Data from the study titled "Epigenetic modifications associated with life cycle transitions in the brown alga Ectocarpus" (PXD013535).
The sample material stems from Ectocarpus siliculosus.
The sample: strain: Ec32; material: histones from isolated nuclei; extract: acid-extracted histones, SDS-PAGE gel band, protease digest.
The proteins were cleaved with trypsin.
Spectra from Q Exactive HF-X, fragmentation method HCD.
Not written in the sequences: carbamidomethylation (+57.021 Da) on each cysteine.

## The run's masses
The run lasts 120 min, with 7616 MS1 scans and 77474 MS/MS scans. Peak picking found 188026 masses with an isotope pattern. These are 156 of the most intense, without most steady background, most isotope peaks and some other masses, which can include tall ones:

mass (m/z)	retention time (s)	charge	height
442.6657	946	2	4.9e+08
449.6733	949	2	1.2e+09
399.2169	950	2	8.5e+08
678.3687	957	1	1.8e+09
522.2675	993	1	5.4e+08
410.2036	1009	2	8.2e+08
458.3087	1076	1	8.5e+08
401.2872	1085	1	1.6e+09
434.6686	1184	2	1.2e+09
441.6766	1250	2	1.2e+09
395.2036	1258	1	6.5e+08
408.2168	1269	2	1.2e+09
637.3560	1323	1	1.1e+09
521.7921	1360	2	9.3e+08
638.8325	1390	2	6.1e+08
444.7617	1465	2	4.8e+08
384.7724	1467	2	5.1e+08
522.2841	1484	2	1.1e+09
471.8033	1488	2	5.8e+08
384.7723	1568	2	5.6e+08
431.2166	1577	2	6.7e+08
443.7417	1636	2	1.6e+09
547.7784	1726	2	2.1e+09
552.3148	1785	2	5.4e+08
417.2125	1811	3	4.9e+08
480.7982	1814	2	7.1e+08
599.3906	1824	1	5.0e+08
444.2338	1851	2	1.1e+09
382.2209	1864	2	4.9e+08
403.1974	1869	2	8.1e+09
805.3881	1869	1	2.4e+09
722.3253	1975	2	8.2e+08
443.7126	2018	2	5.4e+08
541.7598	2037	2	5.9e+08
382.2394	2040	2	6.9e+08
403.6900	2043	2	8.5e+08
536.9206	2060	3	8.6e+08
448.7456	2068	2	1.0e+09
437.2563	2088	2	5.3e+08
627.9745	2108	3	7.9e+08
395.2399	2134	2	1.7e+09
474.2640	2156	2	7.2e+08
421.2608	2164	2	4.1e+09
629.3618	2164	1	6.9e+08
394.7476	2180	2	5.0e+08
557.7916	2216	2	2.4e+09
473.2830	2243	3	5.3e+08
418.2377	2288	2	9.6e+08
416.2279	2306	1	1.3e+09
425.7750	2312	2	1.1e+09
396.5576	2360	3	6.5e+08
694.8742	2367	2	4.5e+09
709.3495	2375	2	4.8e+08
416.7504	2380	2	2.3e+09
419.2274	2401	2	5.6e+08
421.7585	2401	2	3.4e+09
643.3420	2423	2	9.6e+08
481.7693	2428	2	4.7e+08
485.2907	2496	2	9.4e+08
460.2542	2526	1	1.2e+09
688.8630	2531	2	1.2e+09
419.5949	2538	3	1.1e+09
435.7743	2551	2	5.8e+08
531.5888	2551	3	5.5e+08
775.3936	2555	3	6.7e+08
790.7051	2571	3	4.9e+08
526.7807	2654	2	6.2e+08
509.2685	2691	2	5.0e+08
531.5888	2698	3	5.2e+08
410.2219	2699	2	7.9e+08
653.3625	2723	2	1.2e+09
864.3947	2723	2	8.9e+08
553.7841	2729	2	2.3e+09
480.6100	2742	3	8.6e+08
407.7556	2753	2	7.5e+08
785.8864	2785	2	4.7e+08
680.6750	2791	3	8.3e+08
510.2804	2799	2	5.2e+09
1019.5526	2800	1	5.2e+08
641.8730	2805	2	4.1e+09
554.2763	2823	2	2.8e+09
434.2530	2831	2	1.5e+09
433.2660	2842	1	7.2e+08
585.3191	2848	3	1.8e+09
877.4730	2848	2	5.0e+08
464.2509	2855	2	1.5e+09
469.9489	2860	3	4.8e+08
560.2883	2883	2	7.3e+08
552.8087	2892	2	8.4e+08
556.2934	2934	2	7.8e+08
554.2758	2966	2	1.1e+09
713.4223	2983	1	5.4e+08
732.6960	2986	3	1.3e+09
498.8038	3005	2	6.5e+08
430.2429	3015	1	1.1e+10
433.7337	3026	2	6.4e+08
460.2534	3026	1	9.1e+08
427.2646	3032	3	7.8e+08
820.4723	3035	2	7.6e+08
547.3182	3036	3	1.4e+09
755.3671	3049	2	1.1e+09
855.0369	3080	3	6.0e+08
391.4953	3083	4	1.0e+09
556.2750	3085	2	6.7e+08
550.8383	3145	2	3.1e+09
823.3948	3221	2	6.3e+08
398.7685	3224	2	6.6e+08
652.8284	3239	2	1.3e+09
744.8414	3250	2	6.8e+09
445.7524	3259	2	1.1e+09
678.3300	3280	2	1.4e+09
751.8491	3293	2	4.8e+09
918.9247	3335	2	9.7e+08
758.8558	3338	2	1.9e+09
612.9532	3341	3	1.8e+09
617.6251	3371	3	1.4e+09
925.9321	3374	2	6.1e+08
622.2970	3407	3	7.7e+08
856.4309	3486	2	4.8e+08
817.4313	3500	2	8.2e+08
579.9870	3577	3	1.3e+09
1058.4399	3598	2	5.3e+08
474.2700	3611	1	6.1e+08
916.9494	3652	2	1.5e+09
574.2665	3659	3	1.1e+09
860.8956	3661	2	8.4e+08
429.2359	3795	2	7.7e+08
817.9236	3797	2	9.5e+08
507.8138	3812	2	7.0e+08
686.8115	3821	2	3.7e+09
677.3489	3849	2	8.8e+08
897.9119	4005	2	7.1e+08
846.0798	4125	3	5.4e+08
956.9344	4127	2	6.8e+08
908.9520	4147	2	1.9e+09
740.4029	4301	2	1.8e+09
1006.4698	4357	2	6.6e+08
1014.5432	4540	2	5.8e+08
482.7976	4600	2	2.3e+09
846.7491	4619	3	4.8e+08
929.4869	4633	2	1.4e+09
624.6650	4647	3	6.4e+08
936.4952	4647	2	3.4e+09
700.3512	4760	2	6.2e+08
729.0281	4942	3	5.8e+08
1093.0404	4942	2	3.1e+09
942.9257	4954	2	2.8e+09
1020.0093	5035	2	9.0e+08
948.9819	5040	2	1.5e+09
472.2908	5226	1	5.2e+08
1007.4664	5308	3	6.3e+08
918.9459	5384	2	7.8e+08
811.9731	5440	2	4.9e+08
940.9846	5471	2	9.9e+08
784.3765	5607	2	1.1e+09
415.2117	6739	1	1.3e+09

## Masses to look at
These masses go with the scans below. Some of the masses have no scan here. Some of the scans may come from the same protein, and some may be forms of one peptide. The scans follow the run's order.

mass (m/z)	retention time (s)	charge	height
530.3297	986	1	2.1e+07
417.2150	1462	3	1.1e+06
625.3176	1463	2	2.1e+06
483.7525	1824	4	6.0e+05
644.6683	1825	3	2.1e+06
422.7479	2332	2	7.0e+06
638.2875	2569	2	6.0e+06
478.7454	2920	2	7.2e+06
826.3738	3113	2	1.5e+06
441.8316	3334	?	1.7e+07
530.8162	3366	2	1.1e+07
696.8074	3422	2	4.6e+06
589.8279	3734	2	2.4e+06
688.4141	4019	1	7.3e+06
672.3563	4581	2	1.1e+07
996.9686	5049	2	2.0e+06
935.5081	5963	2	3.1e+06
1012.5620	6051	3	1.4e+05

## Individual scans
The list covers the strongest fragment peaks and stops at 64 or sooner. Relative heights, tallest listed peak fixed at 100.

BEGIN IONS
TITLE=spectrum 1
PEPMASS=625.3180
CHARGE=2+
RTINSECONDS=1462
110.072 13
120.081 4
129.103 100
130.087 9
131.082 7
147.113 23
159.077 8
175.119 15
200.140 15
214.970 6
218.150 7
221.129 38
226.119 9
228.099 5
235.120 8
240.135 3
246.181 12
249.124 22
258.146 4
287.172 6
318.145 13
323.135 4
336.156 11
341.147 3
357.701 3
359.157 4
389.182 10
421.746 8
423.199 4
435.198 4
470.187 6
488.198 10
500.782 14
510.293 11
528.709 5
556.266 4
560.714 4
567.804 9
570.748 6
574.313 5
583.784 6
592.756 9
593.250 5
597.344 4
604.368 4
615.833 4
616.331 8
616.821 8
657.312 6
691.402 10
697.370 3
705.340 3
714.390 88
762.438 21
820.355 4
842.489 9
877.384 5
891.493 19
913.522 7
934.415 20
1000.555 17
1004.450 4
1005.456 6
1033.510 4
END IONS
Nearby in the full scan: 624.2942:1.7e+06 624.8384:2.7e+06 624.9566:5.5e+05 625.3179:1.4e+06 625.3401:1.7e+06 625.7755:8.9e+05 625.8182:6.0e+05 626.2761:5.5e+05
Marked peaks:
129.103: y1-H2O+
130.087: y1-NH3+
147.113: y1+
246.181: y2+
341.147: b3-H2O+
359.157: b3+
470.187: b4-H2O+
488.198: b4+
510.293: y10++
567.804: y11++
604.368: y6+
691.402: y7+
762.438: y8+
891.493: y9+
1004.450: b10+
Likeliest peptide: DDKEASSSAIVK
Confidence: 99%
Likely interfering peptide: TFSAKPQSVQR, 2+, precursor 624.84. Ions: y1+ 175.119, b2+ 249.124, b3+ 336.156, y6+ 714.390, y7+ 842.489, y8+ 913.522, y9+ 1000.555

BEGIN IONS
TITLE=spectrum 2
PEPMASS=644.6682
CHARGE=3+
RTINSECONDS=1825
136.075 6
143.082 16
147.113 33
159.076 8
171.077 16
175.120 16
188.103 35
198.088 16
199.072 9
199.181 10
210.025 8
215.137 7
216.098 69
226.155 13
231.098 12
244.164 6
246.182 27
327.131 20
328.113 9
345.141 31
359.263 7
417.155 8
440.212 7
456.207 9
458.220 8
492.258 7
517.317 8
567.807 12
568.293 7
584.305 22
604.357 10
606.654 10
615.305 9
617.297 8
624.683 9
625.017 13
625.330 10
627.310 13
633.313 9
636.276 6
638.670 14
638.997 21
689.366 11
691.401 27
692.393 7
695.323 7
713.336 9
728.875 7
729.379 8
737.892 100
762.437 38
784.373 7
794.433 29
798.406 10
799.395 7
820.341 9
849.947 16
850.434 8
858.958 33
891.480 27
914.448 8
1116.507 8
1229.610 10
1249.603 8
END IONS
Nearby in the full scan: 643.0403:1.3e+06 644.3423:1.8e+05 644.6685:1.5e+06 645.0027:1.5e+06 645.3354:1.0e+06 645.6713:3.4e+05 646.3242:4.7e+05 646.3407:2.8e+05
Relative to scan 1, this peptide measures about 682.36 Da heavier. Recurring here: that scan's y1+, y2+, y7+, y8+, y9+ and y11++.
Marked peaks:
147.113: y1+
159.076: internal-AS
188.103: a2+
198.088: b2-H2O+
199.072: b2-NH3+
216.098: b2+
226.155: internal-PK
231.098: internal-TE
246.182: y2+
327.131: b3-H2O+
328.113: b3-NH3+
345.141: b3+
359.263: y3+
440.212: b4-H2O+
456.207: internal-PKDD
458.220: b4+
567.807: y11++
584.305: internal-PKDDK
606.654: y17+++
638.670: precursor-H2O+++
638.997: precursor-NH3+++
689.366: y13++
691.401: y7+
729.379: y14-NH3++
737.892: y14++
762.437: y8+
794.433: y15++
798.406: b7+
849.947: y16-H2O++
850.434: y16-NH3++
858.958: y16++
891.480: y9+
Likeliest peptide: NTELPKDDKEASSSAIVK
Confidence: 99%

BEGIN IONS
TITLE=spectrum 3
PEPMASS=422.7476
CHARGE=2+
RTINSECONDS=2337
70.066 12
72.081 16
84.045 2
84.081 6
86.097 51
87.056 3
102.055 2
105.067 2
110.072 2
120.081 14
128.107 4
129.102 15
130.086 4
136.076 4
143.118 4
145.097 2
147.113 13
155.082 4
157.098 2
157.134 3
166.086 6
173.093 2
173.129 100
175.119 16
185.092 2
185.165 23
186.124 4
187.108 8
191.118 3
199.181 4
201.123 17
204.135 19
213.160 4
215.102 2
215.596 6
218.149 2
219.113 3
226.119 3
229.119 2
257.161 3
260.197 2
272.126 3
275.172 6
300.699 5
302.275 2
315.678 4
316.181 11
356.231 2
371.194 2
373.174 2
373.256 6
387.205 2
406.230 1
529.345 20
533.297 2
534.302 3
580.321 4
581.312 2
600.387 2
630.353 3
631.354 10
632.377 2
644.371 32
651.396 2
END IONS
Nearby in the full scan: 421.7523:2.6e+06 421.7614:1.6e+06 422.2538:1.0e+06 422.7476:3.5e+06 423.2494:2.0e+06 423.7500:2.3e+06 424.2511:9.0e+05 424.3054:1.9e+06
Marked peaks:
72.081: immonium V
86.097: immonium L/I
129.102: internal-GV-CO
157.098: internal-GV
173.129: a2+
175.119: y1+
201.123: b2+
229.119: internal-ID
257.161: y2-NH3+
272.126: internal-DGV
356.231: y3-NH3+
371.194: internal-DGVV
373.174: b4+
373.256: y3+
529.345: y5+
644.371: y6+
Likeliest peptide: SIDGVVVR
Confidence: 75%

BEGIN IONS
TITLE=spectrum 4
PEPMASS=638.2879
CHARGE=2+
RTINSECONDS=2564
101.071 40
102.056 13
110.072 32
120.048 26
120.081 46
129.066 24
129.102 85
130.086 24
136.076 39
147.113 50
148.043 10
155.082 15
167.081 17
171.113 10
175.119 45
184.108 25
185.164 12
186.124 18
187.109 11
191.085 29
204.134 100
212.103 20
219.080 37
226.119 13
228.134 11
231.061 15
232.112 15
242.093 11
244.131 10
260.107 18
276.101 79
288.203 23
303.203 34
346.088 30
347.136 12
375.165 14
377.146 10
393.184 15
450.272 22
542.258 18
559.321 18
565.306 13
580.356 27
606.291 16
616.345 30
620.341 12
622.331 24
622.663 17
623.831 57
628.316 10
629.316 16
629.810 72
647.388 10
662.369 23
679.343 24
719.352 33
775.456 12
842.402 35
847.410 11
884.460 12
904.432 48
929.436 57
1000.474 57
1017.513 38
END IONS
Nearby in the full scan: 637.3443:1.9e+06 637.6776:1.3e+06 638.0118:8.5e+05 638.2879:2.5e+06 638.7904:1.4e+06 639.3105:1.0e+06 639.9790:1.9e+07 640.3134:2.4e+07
Marked peaks:
101.071: a2+
120.081: immonium F
129.066: b2+
129.102: y1-H2O+
130.086: y1-NH3+
136.076: immonium Y
147.113: y1+
186.124: y2-H2O+
187.109: y2-NH3+
204.134: y2+
212.103: b3-CH4SO+
276.101: b3+
303.203: y3+
347.136: b4+
377.146: internal-NDF
450.272: y4+
606.291: precursor-CH4SO++
679.343: y6+
842.402: y7+
929.436: y8+
1000.474: y9+
Likeliest peptide: GAM(ox)ASYNDFVGK
Confidence: 99%

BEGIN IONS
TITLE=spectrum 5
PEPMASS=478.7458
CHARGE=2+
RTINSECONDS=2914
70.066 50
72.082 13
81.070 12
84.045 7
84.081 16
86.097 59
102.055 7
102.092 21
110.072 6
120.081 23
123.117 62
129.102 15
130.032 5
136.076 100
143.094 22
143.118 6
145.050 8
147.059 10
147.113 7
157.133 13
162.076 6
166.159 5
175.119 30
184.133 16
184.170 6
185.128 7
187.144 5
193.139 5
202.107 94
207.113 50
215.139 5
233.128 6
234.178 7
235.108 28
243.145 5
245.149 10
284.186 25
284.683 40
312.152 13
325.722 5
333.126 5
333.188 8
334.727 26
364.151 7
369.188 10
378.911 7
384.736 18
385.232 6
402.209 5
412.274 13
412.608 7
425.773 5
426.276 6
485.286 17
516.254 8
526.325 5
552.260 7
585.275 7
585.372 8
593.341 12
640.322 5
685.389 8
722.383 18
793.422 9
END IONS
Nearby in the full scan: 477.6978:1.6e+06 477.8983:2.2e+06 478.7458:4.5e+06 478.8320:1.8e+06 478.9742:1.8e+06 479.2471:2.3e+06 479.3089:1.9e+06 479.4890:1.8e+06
Marked peaks:
84.045: immonium E-H2O
86.097: immonium L/I
102.055: immonium E
120.081: immonium F
136.076: immonium Y
175.119: y1+
207.113: a2+
235.108: b2+
333.188: y3+
364.151: b3+
593.341: y5+
722.383: y6+
793.422: y7+
Likeliest peptide: YAELFSAR
Confidence: 98%

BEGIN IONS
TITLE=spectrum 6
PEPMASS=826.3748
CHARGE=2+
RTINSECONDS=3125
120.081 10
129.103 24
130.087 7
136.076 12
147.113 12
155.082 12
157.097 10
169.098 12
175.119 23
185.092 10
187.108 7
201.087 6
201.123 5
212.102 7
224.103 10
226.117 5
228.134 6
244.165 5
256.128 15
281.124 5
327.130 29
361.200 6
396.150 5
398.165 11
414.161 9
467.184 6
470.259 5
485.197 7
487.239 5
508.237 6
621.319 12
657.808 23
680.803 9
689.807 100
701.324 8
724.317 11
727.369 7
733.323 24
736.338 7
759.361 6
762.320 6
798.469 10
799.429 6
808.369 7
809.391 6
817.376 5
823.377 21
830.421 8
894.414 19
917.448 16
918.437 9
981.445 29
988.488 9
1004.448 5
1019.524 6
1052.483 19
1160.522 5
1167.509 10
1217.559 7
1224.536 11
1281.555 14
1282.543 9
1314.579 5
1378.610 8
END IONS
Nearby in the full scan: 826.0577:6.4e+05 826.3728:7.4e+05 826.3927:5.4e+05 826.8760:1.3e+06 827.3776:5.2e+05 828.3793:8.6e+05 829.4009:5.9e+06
Marked peaks:
155.082: internal-PG
157.097: internal-SP-CO
169.098: b2-H2O+
175.119: y1+
185.092: internal-SP
187.108: b2+
212.102: internal-PGG
256.128: b3-H2O+
327.130: internal-PGGD
361.200: y2+
398.165: internal-PGGDA
485.197: internal-PGGDAS
508.237: y3+
621.319: y4+
657.808: y13-CH4SO++
680.803: y13-H2O++
689.807: y13++
701.324: y14-CH4SO++
724.317: y14-H2O++
733.323: y14++
736.338: y5+
817.376: precursor-H2O++
823.377: y6+
830.421: y7-CH4SO+
894.414: y7+
917.448: y8-CH4SO+
981.445: y8+
988.488: y9-CH4SO+
1052.483: y9+
1167.509: y10+
1217.559: y12-CH4SO+
1224.536: y11+
1281.555: y12+
1378.610: y13+
Likeliest peptide: VSSPGGDASASDLM(ox)WR
Confidence: 99%

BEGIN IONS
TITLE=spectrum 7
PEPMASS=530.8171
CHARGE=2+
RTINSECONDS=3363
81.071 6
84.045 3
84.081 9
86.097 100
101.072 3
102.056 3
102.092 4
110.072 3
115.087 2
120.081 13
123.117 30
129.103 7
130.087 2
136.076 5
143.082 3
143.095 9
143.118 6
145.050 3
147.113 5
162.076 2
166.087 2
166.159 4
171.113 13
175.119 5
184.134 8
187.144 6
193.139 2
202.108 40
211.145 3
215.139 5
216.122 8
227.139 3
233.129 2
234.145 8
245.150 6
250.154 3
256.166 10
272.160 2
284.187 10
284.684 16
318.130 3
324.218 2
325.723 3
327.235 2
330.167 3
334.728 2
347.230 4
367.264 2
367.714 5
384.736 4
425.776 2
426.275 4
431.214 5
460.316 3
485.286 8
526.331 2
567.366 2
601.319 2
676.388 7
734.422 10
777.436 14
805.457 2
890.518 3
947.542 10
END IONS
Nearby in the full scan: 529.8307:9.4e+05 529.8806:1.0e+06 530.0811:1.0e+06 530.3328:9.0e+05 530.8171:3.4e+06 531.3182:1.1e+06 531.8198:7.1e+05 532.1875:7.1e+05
Marked peaks:
84.045: immonium E-H2O
84.081: immonium K-NH3
86.097: immonium L/I
102.056: immonium E
129.103: y1-H2O+
130.087: y1-NH3+
143.118: a2+
147.113: y1+
171.113: b2+
234.145: y2+
272.160: internal-GIT
318.130: internal-TSE
330.167: internal-SEL
347.230: y3+
431.214: internal-ITSE
460.316: y4+
601.319: b6+
676.388: y6+
777.436: y7+
890.518: y8+
947.542: y9+
Likeliest peptide: IGITSELISK
Confidence: 99%

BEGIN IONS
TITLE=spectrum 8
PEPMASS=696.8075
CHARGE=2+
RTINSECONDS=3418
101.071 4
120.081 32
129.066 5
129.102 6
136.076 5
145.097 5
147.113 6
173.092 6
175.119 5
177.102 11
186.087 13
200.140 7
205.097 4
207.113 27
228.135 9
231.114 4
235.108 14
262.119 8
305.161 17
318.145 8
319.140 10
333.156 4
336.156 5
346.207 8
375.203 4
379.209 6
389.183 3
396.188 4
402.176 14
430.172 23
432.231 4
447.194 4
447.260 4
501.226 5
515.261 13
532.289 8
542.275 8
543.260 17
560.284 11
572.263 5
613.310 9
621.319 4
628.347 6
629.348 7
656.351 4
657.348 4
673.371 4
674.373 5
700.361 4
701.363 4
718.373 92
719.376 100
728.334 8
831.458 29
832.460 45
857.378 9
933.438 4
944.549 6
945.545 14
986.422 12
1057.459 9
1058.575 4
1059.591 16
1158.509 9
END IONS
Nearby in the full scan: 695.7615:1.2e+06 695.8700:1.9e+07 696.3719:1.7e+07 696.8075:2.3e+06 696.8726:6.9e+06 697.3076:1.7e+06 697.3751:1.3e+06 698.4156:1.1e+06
Marked peaks:
120.081: immonium F
136.076: immonium Y
175.119: y1+
207.113: a2+
235.108: b2+
318.145: b3-H2O+
336.156: b3+
379.209: y3+
389.183: b4-H2O+
542.275: y4+
613.310: y5+
728.334: y6+
857.378: y7+
986.422: y8+
1057.459: y9+
1158.509: y10+
Likeliest peptide: SFTAEEDAYFGR
Confidence: 99%
Likely interfering peptide: GAGFNIIPSSTGAAK, 2+, precursor 695.87. Ions: b2+ 129.066, y1+ 147.113, b3+ 186.087, b4+ 333.156, y4+ 346.207, y5+ 447.260, b6+ 560.284, y7+ 621.319, b7+ 673.371, y8+ 718.373, y9+ 831.458

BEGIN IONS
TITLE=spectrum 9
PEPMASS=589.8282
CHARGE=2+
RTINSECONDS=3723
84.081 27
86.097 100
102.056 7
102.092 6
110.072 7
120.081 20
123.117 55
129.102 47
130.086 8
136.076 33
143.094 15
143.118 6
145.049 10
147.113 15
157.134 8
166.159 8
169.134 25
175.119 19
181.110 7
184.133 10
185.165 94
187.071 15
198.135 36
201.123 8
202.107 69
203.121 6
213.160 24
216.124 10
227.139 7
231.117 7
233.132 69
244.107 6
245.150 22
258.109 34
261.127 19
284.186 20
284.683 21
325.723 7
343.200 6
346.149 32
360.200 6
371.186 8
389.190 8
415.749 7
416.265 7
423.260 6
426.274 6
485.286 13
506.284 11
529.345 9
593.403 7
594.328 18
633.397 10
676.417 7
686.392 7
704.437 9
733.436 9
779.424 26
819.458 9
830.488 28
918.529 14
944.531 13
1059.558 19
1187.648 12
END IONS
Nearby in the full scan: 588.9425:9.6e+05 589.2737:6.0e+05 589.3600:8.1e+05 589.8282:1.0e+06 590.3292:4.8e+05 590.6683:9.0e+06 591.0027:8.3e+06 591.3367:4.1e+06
Marked peaks:
84.081: immonium K-NH3
86.097: immonium L/I
129.102: y1-H2O+
130.086: y1-NH3+
136.076: immonium Y
147.113: y1+
233.132: a2+
261.127: b2+
423.260: y3+
633.397: y5+
704.437: y6+
819.458: y7+
918.529: y8+
Likeliest peptide: M(ox)IVDAPLYLK
Confidence: 99%
Likely interfering peptide: LVGEAIKDNPGFIQLR, 3+, precursor 590.67. Ions: y1+ 175.119, b2+ 213.160, y3+ 416.265, y4+ 529.345, y5+ 676.417, y6+ 733.436, y7+ 830.488, y8+ 944.531, y9+ 1059.558, y10+ 1187.648

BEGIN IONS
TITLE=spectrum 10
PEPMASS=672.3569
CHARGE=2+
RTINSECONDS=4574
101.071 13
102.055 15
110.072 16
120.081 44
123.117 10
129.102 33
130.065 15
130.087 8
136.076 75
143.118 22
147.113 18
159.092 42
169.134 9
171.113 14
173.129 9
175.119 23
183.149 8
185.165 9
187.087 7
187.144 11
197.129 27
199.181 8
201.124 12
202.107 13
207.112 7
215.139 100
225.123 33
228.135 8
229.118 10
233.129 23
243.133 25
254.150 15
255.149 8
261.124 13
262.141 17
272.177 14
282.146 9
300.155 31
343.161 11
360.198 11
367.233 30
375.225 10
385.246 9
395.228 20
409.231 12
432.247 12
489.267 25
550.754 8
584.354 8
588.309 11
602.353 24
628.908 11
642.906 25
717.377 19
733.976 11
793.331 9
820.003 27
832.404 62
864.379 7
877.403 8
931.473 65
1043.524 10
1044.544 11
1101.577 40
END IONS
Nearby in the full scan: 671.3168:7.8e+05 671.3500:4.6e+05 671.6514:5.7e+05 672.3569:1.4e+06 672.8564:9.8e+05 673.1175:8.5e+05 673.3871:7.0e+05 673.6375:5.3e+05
Marked peaks:
102.055: a1+
129.102: y1-H2O+
130.087: y1-NH3+
143.118: internal-LG-CO
147.113: y1+
171.113: internal-LG
201.124: internal-DL-CO
215.139: a2+
225.123: b2-H2O+
228.135: internal-LGG
229.118: internal-DL
243.133: b2+
262.141: y2+
282.146: b3-H2O+
300.155: b3+
343.161: internal-DLGG
375.225: y3+
395.228: b4-H2O+
432.247: y4+
489.267: y5+
602.353: y6+
717.377: y7+
832.404: y8+
931.473: y9+
1044.544: y10+
1101.577: y11+
Likeliest peptide: ELGLVDDLGGLDK
Confidence: 99%

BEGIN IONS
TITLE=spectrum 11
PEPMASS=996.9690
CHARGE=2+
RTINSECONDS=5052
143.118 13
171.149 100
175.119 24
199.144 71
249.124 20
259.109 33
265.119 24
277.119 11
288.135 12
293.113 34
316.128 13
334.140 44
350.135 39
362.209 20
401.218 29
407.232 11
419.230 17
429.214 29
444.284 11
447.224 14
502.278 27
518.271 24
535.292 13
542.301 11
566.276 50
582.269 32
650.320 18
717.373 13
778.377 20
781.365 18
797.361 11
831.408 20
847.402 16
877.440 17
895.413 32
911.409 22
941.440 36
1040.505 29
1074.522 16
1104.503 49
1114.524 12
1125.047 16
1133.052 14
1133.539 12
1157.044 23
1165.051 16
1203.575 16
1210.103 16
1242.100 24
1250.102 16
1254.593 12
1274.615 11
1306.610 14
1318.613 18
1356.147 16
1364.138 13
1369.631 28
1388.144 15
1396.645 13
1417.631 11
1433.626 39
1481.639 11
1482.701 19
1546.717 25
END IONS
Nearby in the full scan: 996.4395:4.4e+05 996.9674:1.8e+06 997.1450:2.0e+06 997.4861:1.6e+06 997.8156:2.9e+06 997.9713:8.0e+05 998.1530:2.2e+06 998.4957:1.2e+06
Marked peaks:
249.124: a2+
259.109: b2-H2O+
277.119: b2+
316.128: b3-H2O+
334.140: b3+
407.232: y3+
419.230: a4+
429.214: b4-H2O+
447.224: b4+
535.292: y4+
542.301: b5-H2O+
650.320: y5+
778.377: y6+
877.440: y7-CH4SO+
941.440: y7+
1040.505: y8-CH4SO+
1104.503: y8+
1203.575: y9+
1369.631: y11-CH4SO+
1433.626: y11+
1546.717: y12+
Likeliest peptide: EFGLLDDVYYQDQM(ox)LK
Confidence: 99%

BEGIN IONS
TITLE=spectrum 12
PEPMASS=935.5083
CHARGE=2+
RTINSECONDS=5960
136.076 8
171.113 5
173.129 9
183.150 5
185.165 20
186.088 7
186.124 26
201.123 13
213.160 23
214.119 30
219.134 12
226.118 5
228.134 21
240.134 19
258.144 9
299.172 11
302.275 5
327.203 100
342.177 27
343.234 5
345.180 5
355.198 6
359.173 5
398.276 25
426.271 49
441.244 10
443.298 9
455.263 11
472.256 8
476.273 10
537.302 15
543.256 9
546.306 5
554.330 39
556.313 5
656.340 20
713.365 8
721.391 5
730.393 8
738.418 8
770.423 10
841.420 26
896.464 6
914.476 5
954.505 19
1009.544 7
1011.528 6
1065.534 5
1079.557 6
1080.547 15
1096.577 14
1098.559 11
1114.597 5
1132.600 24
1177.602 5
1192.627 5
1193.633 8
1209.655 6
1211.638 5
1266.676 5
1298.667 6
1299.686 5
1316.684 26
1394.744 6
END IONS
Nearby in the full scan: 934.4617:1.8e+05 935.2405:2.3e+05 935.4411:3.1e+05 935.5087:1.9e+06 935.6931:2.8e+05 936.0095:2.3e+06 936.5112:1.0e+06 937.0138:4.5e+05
Marked peaks:
171.113: internal-LG
185.165: a2+
186.088: internal-GQ
186.124: internal-NV-CO
201.123: y2-H2O+
213.160: b2+
214.119: internal-NV
219.134: y2+
226.118: internal-QP
228.134: internal-IN
240.134: internal-LGS-H2O
258.144: internal-LGS
299.172: internal-LGQ
327.203: b3+
342.177: internal-NVQ
345.180: y4-H2O+
359.173: internal-PGGF
398.276: a4+
426.271: b4+
455.263: internal-INVQ
472.256: internal-PGGFL
476.273: y5+
537.302: b5-NH3+
543.256: internal-PSPGGF
554.330: b5+
721.391: b7-NH3+
738.418: b7+
1079.557: b11-NH3+
1096.577: b11+
1114.597: y12-H2O+
1132.600: y12+
1192.627: b12-NH3+
1209.655: b12+
1266.676: b13+
1298.667: y14-H2O+
1316.684: y14+
1394.744: b14+
Likeliest peptide: VINVQPSPGGFLGQLGSLS
Confidence: 99%

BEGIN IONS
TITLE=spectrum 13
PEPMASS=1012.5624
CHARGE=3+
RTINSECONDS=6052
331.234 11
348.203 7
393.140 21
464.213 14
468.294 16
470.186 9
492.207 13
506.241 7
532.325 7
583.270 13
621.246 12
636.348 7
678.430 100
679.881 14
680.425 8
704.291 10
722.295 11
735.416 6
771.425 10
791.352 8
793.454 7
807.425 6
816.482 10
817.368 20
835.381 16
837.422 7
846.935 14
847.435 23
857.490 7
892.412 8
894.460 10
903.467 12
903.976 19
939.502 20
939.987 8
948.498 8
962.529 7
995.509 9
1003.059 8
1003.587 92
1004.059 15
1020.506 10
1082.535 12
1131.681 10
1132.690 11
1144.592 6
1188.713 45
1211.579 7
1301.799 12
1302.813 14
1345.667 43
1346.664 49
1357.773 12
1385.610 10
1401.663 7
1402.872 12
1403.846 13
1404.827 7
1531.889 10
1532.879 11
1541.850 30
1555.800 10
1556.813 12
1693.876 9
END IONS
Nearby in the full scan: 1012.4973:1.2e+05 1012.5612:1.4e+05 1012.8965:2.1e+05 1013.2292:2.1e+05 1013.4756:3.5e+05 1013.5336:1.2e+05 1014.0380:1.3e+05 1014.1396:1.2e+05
Marked peaks:
506.241: y4-NH3+
636.348: y5+
735.416: y6+
771.425: y15++
793.454: b8-H2O+
962.529: y8+
1357.773: y13+
1541.850: y15+
Likeliest peptide: TIAVLNAQGAIVNSAAPSPGGAINLVISNFR
Confidence: 60%

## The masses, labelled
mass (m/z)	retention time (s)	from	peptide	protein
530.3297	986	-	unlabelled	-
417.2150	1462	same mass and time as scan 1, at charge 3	DDKEASSSAIVK	signal
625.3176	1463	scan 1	DDKEASSSAIVK	signal
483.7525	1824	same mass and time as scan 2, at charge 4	NTELPKDDKEASSSAIVK	signal
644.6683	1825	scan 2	NTELPKDDKEASSSAIVK	signal
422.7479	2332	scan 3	SIDGVVVR (uncertain)	signal, if the peptide is right
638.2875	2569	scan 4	GAM(ox)ASYNDFVGK	signal
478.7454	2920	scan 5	YAELFSAR	signal
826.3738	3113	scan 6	VSSPGGDASASDLM(ox)WR	signal
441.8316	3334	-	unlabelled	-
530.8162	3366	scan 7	IGITSELISK	signal
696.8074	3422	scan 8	SFTAEEDAYFGR	signal
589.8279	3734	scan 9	M(ox)IVDAPLYLK	signal
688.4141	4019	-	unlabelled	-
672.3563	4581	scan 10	ELGLVDDLGGLDK	signal
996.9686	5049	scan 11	EFGLLDDVYYQDQM(ox)LK	signal
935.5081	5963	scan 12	VINVQPSPGGFLGQLGSLS	signal
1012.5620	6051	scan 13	TIAVLNAQGAIVNSAAPSPGGAINLVISNFR (uncertain)	signal, if the peptide is right

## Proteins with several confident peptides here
- Scans 1, 2, 4, 5, 6, 7, 8, 9, 10, 11 and 12: 11 peptides of Signal peptide peptidase (signal, D8LBW2). These scans cover residues 386-401, 437-446, 513-528, 589-598, 601-632, 660-672, 711-728 and 798-816 of its 915 residues. Scans 3 and 13 may belong here too.